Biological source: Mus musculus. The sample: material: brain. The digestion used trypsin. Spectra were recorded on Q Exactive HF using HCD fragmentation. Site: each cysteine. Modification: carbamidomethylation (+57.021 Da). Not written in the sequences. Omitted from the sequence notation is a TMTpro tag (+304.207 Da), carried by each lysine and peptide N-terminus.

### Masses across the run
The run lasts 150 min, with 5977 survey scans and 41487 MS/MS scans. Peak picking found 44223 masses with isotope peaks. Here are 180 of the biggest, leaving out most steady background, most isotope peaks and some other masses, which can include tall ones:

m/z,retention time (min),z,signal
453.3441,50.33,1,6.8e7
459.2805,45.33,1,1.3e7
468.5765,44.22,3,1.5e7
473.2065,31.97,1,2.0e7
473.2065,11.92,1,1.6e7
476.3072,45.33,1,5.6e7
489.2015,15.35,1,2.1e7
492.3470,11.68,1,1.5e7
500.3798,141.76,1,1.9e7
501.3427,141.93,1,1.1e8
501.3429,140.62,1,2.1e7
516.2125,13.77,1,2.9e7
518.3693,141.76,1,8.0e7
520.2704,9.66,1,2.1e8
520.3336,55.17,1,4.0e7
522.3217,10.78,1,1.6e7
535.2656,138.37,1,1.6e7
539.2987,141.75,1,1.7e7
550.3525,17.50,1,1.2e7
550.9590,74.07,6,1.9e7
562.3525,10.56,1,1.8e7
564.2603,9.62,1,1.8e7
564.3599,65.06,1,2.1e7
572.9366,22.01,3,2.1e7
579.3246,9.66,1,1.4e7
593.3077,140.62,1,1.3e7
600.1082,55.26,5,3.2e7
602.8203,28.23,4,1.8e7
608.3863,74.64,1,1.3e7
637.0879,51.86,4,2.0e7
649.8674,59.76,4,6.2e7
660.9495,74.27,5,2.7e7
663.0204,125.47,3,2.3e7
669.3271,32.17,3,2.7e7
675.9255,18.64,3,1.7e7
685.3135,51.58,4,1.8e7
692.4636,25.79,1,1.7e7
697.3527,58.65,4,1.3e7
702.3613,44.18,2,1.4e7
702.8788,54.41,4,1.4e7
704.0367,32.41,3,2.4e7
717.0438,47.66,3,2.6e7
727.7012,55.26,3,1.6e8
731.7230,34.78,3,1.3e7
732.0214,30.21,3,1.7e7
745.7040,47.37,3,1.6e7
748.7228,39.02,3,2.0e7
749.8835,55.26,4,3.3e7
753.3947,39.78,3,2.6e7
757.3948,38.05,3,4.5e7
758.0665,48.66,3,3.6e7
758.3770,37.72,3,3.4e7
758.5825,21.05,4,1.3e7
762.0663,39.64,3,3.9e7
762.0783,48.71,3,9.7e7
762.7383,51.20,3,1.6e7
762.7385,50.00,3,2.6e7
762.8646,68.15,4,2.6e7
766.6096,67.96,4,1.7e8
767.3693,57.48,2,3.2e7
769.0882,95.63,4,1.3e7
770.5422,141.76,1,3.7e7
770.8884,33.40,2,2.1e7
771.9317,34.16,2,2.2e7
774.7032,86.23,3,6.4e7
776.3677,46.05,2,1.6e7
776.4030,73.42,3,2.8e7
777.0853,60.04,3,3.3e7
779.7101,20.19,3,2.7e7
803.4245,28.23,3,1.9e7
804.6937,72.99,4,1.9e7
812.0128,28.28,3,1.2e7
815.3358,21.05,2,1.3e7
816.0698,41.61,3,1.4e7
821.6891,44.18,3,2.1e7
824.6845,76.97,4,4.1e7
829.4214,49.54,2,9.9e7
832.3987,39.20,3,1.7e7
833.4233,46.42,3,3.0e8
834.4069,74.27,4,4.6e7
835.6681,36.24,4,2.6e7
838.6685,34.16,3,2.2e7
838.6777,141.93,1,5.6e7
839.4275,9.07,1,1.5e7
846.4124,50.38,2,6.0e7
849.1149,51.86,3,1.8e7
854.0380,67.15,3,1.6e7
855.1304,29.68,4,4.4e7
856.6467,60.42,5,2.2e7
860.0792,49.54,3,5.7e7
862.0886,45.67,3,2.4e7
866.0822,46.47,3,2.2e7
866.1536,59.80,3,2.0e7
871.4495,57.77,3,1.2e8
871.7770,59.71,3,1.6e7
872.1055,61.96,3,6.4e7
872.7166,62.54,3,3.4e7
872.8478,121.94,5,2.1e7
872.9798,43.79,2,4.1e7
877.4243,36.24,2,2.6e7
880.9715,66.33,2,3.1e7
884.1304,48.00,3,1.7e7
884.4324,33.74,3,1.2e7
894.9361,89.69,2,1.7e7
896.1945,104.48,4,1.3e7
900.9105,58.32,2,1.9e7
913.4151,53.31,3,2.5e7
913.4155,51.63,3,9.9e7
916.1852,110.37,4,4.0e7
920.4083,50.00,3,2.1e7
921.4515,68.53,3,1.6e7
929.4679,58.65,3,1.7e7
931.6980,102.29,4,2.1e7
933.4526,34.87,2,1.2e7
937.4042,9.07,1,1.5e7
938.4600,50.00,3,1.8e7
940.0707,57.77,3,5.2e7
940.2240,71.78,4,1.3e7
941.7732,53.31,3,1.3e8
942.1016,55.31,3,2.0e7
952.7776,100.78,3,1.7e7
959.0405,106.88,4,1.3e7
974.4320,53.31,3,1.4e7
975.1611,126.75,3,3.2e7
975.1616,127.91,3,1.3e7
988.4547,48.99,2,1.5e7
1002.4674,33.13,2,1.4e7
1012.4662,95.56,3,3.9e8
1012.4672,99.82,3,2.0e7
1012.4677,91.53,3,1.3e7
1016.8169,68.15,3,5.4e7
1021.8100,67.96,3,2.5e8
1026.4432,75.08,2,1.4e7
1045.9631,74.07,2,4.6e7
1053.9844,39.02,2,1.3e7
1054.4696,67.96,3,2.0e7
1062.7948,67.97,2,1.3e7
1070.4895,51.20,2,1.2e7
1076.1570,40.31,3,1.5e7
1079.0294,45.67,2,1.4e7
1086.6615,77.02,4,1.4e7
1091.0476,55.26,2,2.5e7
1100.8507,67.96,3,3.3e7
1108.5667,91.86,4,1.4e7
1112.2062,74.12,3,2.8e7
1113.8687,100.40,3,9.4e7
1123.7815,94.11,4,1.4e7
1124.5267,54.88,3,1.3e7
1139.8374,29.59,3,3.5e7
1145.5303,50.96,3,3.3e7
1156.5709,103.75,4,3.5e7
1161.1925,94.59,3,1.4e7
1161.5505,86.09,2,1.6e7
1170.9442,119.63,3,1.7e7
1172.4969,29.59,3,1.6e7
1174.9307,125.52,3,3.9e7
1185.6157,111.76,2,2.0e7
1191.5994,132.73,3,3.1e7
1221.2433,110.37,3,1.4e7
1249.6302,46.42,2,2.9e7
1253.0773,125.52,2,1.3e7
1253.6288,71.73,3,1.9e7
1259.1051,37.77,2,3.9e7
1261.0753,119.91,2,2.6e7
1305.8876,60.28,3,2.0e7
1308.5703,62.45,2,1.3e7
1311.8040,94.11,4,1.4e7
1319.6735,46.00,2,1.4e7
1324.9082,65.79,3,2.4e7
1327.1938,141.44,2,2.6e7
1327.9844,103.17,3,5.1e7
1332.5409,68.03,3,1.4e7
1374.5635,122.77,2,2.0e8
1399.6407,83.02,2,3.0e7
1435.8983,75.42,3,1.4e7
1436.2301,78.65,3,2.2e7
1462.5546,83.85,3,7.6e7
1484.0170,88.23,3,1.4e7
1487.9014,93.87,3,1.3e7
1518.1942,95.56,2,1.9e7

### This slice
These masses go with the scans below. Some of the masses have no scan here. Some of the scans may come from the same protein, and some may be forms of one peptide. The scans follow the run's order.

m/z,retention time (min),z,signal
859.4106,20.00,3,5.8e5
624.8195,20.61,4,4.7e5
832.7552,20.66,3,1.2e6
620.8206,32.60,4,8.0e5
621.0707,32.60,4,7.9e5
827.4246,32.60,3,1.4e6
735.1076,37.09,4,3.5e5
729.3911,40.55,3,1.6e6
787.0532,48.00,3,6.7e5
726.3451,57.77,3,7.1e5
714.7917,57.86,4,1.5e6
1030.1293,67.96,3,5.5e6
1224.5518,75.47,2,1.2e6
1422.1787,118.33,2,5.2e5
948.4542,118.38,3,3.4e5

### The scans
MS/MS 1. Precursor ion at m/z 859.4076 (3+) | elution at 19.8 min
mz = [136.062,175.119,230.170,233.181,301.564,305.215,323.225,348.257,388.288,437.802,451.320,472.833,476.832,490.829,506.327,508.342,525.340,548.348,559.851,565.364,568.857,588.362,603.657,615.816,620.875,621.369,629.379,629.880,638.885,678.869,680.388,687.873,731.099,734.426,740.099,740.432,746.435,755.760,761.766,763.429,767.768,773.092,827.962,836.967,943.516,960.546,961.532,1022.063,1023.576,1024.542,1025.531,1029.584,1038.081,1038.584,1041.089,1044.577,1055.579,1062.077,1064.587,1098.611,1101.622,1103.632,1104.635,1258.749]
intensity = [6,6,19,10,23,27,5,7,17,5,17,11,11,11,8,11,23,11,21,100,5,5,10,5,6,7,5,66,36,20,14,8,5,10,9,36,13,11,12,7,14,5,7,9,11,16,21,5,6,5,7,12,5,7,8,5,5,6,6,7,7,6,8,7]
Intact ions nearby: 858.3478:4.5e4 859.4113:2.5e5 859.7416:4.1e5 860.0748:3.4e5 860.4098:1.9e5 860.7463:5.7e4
Call: SRKS[+79.9663]SGT[+79.9663]PT[+79.9663]M[+15.9949]NGGK - 0.85; or SRKS[+79.9663]S[+79.9663]GT[+79.9663]PTM[+15.9949]NGGK - 0.05; or SRKSS[+79.9663]GT[+79.9663]PT[+79.9663]M[+15.9949]NGGK - 0.05
Fragment assignments (best match):
- y1 +K, 451.320
- y2 +G, 508.342
- y3 +G, 565.364
- b2 +SR, 548.348
- b3++ +K, 490.829
- b4-H3PO4++, 525.340
- b5-H3PO4++, 568.857
- b7-H3PO4++, 687.873
- intact tag, 305.215

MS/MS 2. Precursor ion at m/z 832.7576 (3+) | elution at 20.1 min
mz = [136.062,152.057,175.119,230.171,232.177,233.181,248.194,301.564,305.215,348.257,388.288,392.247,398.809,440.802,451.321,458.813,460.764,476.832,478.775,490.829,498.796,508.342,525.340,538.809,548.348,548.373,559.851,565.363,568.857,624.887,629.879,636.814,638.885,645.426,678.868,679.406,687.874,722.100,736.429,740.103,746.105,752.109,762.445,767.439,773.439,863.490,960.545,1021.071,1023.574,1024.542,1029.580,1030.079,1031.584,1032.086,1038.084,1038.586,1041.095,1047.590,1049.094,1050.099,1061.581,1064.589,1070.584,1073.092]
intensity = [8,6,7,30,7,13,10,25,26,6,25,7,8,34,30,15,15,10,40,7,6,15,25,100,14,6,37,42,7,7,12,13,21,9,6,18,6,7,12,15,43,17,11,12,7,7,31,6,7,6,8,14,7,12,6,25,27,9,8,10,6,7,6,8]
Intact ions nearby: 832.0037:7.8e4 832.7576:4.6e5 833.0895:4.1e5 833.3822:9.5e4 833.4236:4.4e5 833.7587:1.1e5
Against scan 1, this peptide measures about 79.95 Da lighter. The peaks in common include scan 1's b2, b3++, y1, y2 and y3.
Call: SRKS[+79.9663]SGT[+79.9663]PTM[+15.9949]NGGK - 0.90; or SRKSS[+79.9663]GT[+79.9663]PTM[+15.9949]NGGK - 0.05
Fragment assignments (best match):
- y1 +K, 451.321
- y2 +G, 508.342
- y3 +G, 565.363
- y4 +N, 679.406
- y7 +PTM[+15.9949], 1024.542
- b1 +S, 392.247
- b2 +R, 548.348
- b3++ +K, 490.829
- y5-CH4SO, 762.445
- y6-CH4SO, 863.490
- y7-CH4SO, 960.545
- b4-H3PO4++, 525.340
- b5-H3PO4++, 568.857
- b7-H3PO4++, 687.874
- intact tag, 305.215

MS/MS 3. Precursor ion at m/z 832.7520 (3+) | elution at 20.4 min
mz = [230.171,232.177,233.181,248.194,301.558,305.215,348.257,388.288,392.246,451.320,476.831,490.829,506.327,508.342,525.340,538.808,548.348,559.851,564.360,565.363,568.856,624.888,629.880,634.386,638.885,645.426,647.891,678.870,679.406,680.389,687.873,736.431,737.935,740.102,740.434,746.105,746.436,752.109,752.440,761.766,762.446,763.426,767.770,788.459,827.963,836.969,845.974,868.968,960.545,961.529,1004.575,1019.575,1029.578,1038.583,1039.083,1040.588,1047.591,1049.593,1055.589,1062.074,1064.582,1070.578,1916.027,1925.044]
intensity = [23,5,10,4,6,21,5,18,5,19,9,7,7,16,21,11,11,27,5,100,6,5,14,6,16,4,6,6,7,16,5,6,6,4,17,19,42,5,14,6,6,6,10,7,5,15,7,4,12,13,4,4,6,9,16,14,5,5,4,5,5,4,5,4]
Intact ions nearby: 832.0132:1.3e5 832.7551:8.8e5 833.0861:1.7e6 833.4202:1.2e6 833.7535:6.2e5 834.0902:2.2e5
The same precursor as scan 2 and at about the same time. The peaks in common include scan 2's b1, b2, b3++, y1, y2, y3 and y4.
Call: SRKS[+79.9663]SGT[+79.9663]PTM[+15.9949]NGGK - 0.65; or SRKS[+79.9663]SGTPT[+79.9663]M[+15.9949]NGGK - 0.15
Fragment assignments (best match):
- y1 +K, 451.320
- y2 +G, 508.342
- y3 +G, 565.363
- y4 +N, 679.406
- b1 +S, 392.246
- b2 +R, 548.348
- b3++ +K, 490.829
- y5-CH4SO, 762.446
- y7-CH4SO, 960.545
- b4-H3PO4++, 525.340
- b5-H3PO4++, 568.856
- b7-H3PO4++, 687.873
- intact tag, 305.215

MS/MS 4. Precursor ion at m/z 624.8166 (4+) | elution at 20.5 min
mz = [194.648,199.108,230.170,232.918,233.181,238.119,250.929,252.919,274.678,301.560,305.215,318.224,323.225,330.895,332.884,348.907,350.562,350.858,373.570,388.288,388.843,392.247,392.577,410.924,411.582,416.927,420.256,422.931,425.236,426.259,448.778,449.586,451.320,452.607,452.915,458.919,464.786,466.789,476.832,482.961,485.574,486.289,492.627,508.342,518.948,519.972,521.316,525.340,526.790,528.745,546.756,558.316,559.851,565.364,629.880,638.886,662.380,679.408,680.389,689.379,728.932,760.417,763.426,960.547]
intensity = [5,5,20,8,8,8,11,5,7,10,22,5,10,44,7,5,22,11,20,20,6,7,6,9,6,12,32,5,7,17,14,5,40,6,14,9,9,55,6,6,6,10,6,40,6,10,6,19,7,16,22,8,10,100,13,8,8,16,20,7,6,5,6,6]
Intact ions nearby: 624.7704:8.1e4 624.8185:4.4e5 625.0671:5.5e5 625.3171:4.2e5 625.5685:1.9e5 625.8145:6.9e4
The same neutral mass as scan 2, at another charge and at about the same time. Recurring here: that scan's b1, y1, y2, y3 and y4.
Call: SRKS[+79.9663]SGT[+79.9663]PTM[+15.9949]NGGK - 0.60; or SRKS[+79.9663]S[+79.9663]GTPTM[+15.9949]NGGK - 0.15; or SRKS[+79.9663]SGTPT[+79.9663]M[+15.9949]NGGK - 0.05; or SRKSS[+79.9663]GT[+79.9663]PTM[+15.9949]NGGK - 0.05
Fragment assignments (best match):
- y1 +K, 451.320
- y2 +G, 508.342
- y3 +G, 565.364
- y4 +N, 679.408
- b1 +S, 392.247
- b2++ +R, 274.678
- y4-NH3, 662.380
- y7-CH4SO, 960.547
- b4-H3PO4++, 525.340
- intact tag, 305.215

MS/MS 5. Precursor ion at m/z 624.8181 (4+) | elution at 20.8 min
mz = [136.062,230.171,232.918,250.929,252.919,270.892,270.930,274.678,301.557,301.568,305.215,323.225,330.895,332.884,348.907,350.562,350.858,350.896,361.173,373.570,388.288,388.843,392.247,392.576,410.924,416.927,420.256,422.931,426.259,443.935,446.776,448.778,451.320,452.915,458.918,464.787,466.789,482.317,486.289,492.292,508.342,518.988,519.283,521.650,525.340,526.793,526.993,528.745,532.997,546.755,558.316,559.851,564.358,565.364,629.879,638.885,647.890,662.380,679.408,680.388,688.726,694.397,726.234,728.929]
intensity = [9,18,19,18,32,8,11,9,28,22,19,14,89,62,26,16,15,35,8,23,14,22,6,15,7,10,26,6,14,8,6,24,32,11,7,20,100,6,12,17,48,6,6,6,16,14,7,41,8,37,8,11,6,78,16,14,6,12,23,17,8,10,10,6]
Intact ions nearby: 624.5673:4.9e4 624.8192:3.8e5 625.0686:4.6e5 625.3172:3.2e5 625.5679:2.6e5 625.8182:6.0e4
Call: SRKS[+79.9663]SGTPT[+79.9663]M[+15.9949]NGGK - 0.35; or SRKS[+79.9663]SGT[+79.9663]PTM[+15.9949]NGGK - 0.30; or SRKSSGT[+79.9663]PT[+79.9663]M[+15.9949]NGGK - 0.15; or SRKS[+79.9663]S[+79.9663]GTPTM[+15.9949]NGGK - 0.05
Fragment assignments (best match):
- y1 +K, 451.320
- y2 +G, 508.342
- y3 +G, 565.364
- y4 +N, 679.408
- b1 +S, 392.247
- b2++ +R, 274.678
- y4-NH3, 662.380
- b3-NH3++, 482.317
- b4-H3PO4++, 525.340
- b7-H3PO4++, 647.890
- intact tag, 305.215

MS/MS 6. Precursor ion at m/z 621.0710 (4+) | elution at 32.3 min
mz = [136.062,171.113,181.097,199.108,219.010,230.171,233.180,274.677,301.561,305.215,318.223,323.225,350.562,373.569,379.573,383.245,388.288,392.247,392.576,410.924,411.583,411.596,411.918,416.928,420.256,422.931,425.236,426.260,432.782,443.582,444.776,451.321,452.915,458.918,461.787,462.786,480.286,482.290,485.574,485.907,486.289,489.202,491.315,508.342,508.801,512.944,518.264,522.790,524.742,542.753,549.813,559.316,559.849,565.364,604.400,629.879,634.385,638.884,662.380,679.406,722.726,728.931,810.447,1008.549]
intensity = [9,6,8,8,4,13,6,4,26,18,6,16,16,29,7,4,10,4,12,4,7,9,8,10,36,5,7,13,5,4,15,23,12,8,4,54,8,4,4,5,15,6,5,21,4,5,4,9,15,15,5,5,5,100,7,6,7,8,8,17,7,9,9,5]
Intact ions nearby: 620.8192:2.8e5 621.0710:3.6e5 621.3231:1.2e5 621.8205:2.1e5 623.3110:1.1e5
Call: SRKSS[+79.9663]GT[+79.9663]PTMNGGK selected as M+1 - 0.45; or SRKS[+79.9663]SGT[+79.9663]PTMNGGK selected as M+1 - 0.30; or SRKS[+79.9663]S[+79.9663]GTPTMNGGK selected as M+1 - 0.10
Fragment assignments (best match):
- y1 +K, 451.321
- y2 +G, 508.342
- y3 +G, 565.364
- y4 +N, 679.406
- y5 +M, 810.447
- y7 +PT, 1008.549
- b1 +S, 392.247
- b2++ +R, 274.677
- y2-NH3, 491.315
- y4-NH3, 662.380
- intact tag, 305.215

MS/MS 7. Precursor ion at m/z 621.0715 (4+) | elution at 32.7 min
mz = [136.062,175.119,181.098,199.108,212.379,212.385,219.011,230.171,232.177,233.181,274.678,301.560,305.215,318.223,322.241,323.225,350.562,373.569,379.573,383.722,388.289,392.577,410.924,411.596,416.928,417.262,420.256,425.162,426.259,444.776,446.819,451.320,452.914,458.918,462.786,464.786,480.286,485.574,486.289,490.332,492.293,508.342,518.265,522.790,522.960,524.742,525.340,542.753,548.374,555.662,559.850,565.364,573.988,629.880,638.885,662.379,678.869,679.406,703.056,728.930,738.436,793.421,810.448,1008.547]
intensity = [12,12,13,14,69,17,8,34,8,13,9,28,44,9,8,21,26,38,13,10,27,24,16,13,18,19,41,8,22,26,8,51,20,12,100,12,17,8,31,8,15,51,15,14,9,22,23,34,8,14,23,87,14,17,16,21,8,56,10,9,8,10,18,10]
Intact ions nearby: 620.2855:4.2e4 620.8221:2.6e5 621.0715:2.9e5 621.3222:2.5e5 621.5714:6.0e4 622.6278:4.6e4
Call: SRKS[+79.9663]SGT[+79.9663]PTMNGGK selected as M+1 - 0.40; or S[+79.9663]RKSSGT[+79.9663]PTMNGGK selected as M+1 - 0.30; or SRKS[+79.9663]S[+79.9663]GTPTMNGGK selected as M+1 - 0.10; or S[+79.9663]RKSS[+79.9663]GTPTMNGGK selected as M+1 - 0.10
Fragment assignments (best match):
- y1 +K, 451.320
- y2 +G, 508.342
- y3 +G, 565.364
- y4 +N, 679.406
- y5 +M, 810.448
- y7 +PT, 1008.547
- b2++ +SR, 274.678
- y2-H2O, 490.332
- y4-NH3, 662.379
- y5-NH3, 793.421
- b4-H3PO4++, 525.340
- intact tag, 305.215

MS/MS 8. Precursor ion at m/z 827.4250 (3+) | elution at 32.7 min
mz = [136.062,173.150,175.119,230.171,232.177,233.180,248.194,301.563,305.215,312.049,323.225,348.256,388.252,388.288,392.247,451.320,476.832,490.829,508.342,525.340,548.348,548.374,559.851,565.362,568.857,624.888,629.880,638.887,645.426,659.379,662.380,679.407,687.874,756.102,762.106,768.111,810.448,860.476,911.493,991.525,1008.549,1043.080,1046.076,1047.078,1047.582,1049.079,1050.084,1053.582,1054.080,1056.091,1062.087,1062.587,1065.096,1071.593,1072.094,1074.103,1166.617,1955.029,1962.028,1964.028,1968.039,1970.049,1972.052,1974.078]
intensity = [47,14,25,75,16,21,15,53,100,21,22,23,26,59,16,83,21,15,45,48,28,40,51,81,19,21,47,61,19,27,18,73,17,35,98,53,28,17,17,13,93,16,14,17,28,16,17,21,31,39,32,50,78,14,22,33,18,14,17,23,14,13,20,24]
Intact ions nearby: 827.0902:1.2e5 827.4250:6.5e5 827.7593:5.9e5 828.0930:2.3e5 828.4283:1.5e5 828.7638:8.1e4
Against scan 2, the neutral mass is about 16.00 Da lighter. The peaks in common include that scan's b1, b2, b3++, y1, y2, y3 and y4. Moved by the same mass: that scan's y7 to 1008.549.
Call: SRKS[+79.9663]SGT[+79.9663]PTMNGGK - 0.85; or SRKSS[+79.9663]GT[+79.9663]PTMNGGK - 0.05
Fragment assignments (best match):
- y1 +K, 451.320
- y2 +G, 508.342
- y3 +G, 565.362
- y4 +N, 679.407
- y5 +M, 810.448
- y6 +T, 911.493
- y7 +P, 1008.549
- b1 +S, 392.247
- b2 +R, 548.348
- b3++ +K, 490.829
- y4-NH3, 662.380
- y7-NH3, 991.525
- b4-H3PO4++, 525.340
- b5-H3PO4++, 568.857
- b7-H3PO4++, 687.874
- intact tag, 305.215

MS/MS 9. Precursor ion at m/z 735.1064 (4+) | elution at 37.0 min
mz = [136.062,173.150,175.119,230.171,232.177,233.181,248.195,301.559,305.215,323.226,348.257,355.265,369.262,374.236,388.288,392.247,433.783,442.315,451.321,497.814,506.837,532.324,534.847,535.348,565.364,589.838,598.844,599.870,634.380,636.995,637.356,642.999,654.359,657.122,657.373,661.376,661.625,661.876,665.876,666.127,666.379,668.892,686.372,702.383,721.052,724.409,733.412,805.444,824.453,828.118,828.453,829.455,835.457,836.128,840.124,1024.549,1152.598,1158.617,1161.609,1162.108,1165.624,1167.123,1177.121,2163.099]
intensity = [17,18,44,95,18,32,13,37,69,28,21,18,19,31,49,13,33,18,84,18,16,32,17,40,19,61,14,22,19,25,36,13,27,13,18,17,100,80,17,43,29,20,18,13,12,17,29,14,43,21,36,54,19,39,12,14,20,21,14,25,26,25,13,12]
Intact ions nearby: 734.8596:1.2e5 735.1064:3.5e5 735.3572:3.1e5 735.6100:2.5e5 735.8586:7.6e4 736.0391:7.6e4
Call: KEQS[+79.9663]DES[+79.9663]S[+79.9663]EGEKK - 0.99
Fragment assignments:
- y1 +K, 451.321
- y2++ +K, 442.315
- y3++ +E, 506.837
- y4++ +G, 535.348
- y5++ +E, 599.870
- b1++ +K, 369.262
- b2++ +E, 433.783
- b3++ +Q, 497.814
- b4 +S[+79.9663], 1161.609
- y6-H3PO4++, 634.380
- b4-H3PO4++, 532.324
- b5-H3PO4++, 589.838
- b6-H3PO4++, 654.359
- intact tag, 305.215

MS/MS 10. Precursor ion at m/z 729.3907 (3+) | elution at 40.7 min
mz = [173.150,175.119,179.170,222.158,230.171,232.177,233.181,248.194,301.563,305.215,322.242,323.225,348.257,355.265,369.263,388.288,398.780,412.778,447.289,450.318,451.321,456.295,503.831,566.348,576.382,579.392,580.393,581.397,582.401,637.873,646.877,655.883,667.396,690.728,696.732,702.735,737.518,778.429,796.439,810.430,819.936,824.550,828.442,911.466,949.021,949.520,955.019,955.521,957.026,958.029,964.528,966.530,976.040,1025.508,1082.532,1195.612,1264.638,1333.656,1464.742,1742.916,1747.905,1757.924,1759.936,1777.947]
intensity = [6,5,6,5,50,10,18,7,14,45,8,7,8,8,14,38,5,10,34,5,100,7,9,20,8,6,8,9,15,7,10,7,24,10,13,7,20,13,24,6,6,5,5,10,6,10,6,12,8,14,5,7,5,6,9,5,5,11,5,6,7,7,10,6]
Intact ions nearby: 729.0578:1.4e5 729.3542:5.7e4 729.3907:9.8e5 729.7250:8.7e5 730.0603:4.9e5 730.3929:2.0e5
Call: KSS[+79.9663]LGNDETDK - 0.99
Fragment assignments:
- y1 +K, 451.321
- y2 +D, 566.348
- y3 +T, 667.396
- y4 +E, 796.439
- y5 +D, 911.466
- y6 +N, 1025.508
- y7 +G, 1082.532
- y8 +L, 1195.612
- b1 +K, 737.518
- b1++, 369.263
- b2 +S, 824.550
- b2++, 412.778
- y4-H2O, 778.429
- y9-H3PO4, 1264.638
- b3-H3PO4++, 447.289
- b4-H3PO4++, 503.831
- b7-H3PO4++, 646.877
- parent-H3PO4+++, 696.732
- intact tag, 305.215

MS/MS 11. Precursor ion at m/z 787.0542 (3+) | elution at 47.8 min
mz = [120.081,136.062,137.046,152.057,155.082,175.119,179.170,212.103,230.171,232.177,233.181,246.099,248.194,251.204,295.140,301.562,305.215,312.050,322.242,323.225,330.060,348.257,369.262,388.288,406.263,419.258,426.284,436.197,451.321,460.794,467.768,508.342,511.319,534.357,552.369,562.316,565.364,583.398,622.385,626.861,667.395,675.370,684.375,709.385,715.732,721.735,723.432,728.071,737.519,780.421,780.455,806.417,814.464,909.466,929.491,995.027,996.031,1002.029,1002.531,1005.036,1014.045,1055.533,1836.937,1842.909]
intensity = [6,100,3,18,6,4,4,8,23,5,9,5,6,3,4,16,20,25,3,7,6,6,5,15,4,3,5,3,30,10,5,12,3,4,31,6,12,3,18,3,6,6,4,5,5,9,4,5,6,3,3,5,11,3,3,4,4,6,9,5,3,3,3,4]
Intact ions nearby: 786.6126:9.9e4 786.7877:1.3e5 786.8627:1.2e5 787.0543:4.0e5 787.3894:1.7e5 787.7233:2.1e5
Call: KNS[+79.9663]TSGS[+79.9663]DFDTK - 0.70; or KNS[+79.9663]TS[+79.9663]GSDFDTK - 0.20
Fragment assignments (best match):
- y1 +K, 451.321
- y2 +T, 552.369
- y3 +D, 667.395
- y4 +F, 814.464
- y5 +D, 929.491
- b1 +K, 737.519
- b1++, 369.262
- b2++ +N, 426.284
- y2-H2O, 534.357
- y7-H3PO4, 1055.533
- b3-H3PO4++, 460.794
- b4-H3PO4++, 511.319
- immonium F, 120.081
- intact tag, 305.215

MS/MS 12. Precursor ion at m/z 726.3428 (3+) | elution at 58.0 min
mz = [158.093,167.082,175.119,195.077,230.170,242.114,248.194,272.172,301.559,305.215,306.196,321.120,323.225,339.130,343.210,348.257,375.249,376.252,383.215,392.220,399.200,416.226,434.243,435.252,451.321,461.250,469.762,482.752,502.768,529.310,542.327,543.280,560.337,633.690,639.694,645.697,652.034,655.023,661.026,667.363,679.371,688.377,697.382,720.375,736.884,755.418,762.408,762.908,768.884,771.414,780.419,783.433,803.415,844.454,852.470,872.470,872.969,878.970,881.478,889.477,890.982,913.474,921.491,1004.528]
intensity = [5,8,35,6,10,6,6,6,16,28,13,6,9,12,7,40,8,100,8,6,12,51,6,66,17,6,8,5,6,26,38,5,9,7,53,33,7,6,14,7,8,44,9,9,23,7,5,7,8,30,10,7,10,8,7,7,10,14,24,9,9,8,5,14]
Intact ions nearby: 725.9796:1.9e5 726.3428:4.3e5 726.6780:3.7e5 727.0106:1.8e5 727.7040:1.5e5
Call: APS[+79.9663]PSGLM[+15.9949]S[+79.9663]PSRLPGSR - 0.85; or APSPS[+79.9663]GLM[+15.9949]S[+79.9663]PSRLPGSR - 0.15
Fragment assignments (best match):
- y1 +R, 175.119
- y4 +PGS, 416.226
- y5 +L, 529.310
- y6++ +R, 343.210
- y8++ +PS, 435.252
- b1 +A, 376.252
- y1-NH3, 158.093
- y4-NH3, 399.200
- y7-NH3, 755.418
- y8-NH3, 852.470
- y9-H3PO4++, 469.762
- y10-H3PO4++, 543.280
- y14-H3PO4++, 720.375
- b3-H3PO4, 542.327
- b6-H3PO4, 783.433
- a1, 348.257
- internal PSG, 242.114
- intact tag, 305.215

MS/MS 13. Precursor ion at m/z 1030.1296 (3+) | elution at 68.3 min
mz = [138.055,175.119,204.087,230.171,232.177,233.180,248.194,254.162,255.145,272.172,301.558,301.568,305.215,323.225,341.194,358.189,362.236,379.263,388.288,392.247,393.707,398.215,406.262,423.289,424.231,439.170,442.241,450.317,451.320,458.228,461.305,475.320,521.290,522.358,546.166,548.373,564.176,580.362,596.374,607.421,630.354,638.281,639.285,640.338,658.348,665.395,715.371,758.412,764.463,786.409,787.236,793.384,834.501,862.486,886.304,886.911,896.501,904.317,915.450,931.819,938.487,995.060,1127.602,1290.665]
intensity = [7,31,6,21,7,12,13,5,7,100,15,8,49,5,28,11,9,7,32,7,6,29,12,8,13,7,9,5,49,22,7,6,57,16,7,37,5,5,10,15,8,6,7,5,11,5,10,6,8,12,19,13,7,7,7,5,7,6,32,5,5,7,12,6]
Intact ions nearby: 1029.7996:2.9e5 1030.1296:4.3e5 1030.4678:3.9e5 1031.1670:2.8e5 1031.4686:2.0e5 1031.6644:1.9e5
Call: no peptide assigned

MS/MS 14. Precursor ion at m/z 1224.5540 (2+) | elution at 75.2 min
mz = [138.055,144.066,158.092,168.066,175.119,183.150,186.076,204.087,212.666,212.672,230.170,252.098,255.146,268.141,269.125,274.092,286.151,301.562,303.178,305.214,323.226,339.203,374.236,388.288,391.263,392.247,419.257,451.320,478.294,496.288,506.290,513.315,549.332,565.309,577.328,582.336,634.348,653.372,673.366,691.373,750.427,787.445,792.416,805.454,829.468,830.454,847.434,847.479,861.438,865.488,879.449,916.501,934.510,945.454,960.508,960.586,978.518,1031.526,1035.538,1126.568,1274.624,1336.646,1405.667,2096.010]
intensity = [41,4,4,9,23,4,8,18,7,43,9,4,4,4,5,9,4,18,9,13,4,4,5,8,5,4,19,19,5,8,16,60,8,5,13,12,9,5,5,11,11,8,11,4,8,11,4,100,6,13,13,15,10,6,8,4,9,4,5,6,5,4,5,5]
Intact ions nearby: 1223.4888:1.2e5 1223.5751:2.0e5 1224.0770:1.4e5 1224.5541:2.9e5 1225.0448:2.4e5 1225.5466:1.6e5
Call: NSAGGTSVGWDS[+79.9663]PPAS[+79.9663]PLQR - 0.99
Fragment assignments:
- y1 +R, 175.119
- y2 +Q, 303.178
- y4 +PL, 513.315
- y8, 945.454
- b1 +N, 419.257
- b2 +S, 506.290
- b3 +A, 577.328
- b4 +G, 634.348
- b5 +G, 691.373
- b6 +T, 792.416
- b7 +S, 879.449
- b8 +V, 978.518
- b9 +G, 1035.538
- b11 +WD, 1336.646
- y1-NH3, 158.092
- y2-NH3, 286.151
- y4-NH3, 496.288
- y5-H3PO4, 582.336
- y6-H3PO4, 653.372
- y7-H3PO4, 750.427
- y8-H3PO4, 847.479
- b5-H2O, 673.366
- b7-H2O, 861.438
- b8-H2O, 960.508
- b12-H3PO4, 1405.667
- a1, 391.263
- a2, 478.294
- a3, 549.332
- internal PLQ, 339.203
- intact tag, 305.214

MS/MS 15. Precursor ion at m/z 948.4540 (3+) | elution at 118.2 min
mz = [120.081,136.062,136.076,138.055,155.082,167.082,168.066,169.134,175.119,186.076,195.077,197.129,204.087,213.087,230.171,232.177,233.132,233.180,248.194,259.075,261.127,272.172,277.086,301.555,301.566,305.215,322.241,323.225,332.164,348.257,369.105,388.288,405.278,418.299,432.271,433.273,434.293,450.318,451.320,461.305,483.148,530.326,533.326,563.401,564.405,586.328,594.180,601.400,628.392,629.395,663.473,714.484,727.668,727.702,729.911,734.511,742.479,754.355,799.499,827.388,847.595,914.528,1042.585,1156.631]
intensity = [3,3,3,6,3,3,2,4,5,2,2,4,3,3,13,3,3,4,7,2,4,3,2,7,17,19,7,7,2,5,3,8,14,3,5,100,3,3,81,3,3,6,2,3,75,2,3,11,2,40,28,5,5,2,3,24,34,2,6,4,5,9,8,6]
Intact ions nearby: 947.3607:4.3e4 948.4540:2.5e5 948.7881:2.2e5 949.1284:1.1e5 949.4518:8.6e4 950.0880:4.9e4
Call: QPVIGDQNS[+79.9663]DS[+79.9663]DEM[+15.9949]LAVLK - 0.99
Fragment assignments:
- y1 +K, 451.320
- y2 +L, 564.405
- y3 +V, 663.473
- y4 +A, 734.511
- y5 +L, 847.595
- b1 +Q, 433.273
- b2 +P, 530.326
- b3 +V, 629.395
- b4 +I, 742.479
- b5 +G, 799.499
- b6 +D, 914.528
- b7 +Q, 1042.585
- b8 +N, 1156.631
- y1-NH3, 434.293
- a1, 405.278
- a3, 601.400
- a4, 714.484
- internal PV-CO, 169.134
- internal PV, 197.129
- internal M[+15.9949]L-CO, 233.132
- internal EM[+15.9949]-H2O, 259.075
- internal M[+15.9949]L, 261.127
- internal EM[+15.9949], 277.086
- internal M[+15.9949]LA, 332.164
- intact tag, 305.215

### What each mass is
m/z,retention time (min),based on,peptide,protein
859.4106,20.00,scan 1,SRKS[+79.9663]SGT[+79.9663]PT[+79.9663]M[+15.9949]NGGK (site uncertain),Fgf12
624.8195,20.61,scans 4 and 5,SRKS[+79.9663]SGT[+79.9663]PTM[+15.9949]NGGK (site uncertain),Fgf12
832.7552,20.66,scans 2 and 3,SRKS[+79.9663]SGT[+79.9663]PTM[+15.9949]NGGK (site uncertain),Fgf12
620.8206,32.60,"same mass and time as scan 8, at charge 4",SRKS[+79.9663]SGT[+79.9663]PTMNGGK (site uncertain),Fgf12
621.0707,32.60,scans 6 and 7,SRKSS[+79.9663]GT[+79.9663]PTMNGGK selected as M+1 (site uncertain),Fgf12
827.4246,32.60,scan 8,SRKS[+79.9663]SGT[+79.9663]PTMNGGK (site uncertain),Fgf12
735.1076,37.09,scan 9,KEQS[+79.9663]DES[+79.9663]S[+79.9663]EGEKK,Atrx
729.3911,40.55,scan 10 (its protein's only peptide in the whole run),KSS[+79.9663]LGNDETDK,Cobl (rests on one peptide)
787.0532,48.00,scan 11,KNS[+79.9663]TSGS[+79.9663]DFDTK (site uncertain),Atrx
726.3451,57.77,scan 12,APS[+79.9663]PSGLM[+15.9949]S[+79.9663]PSRLPGSR (site uncertain),Camsap3
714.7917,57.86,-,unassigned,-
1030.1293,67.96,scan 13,unassigned,-
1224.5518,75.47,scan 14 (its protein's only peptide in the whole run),NSAGGTSVGWDS[+79.9663]PPAS[+79.9663]PLQR,Snta1 (rests on one peptide)
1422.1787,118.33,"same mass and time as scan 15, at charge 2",QPVIGDQNS[+79.9663]DS[+79.9663]DEM[+15.9949]LAVLK,Atrx
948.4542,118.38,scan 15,QPVIGDQNS[+79.9663]DS[+79.9663]DEM[+15.9949]LAVLK,Atrx

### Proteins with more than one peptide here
- Scans 9, 11 and 15: 3 peptides of Transcriptional regulator ATRX (Atrx, Q61687). These scans cover residues 709-727, 764-775 and 950-962 of its 2476 residues.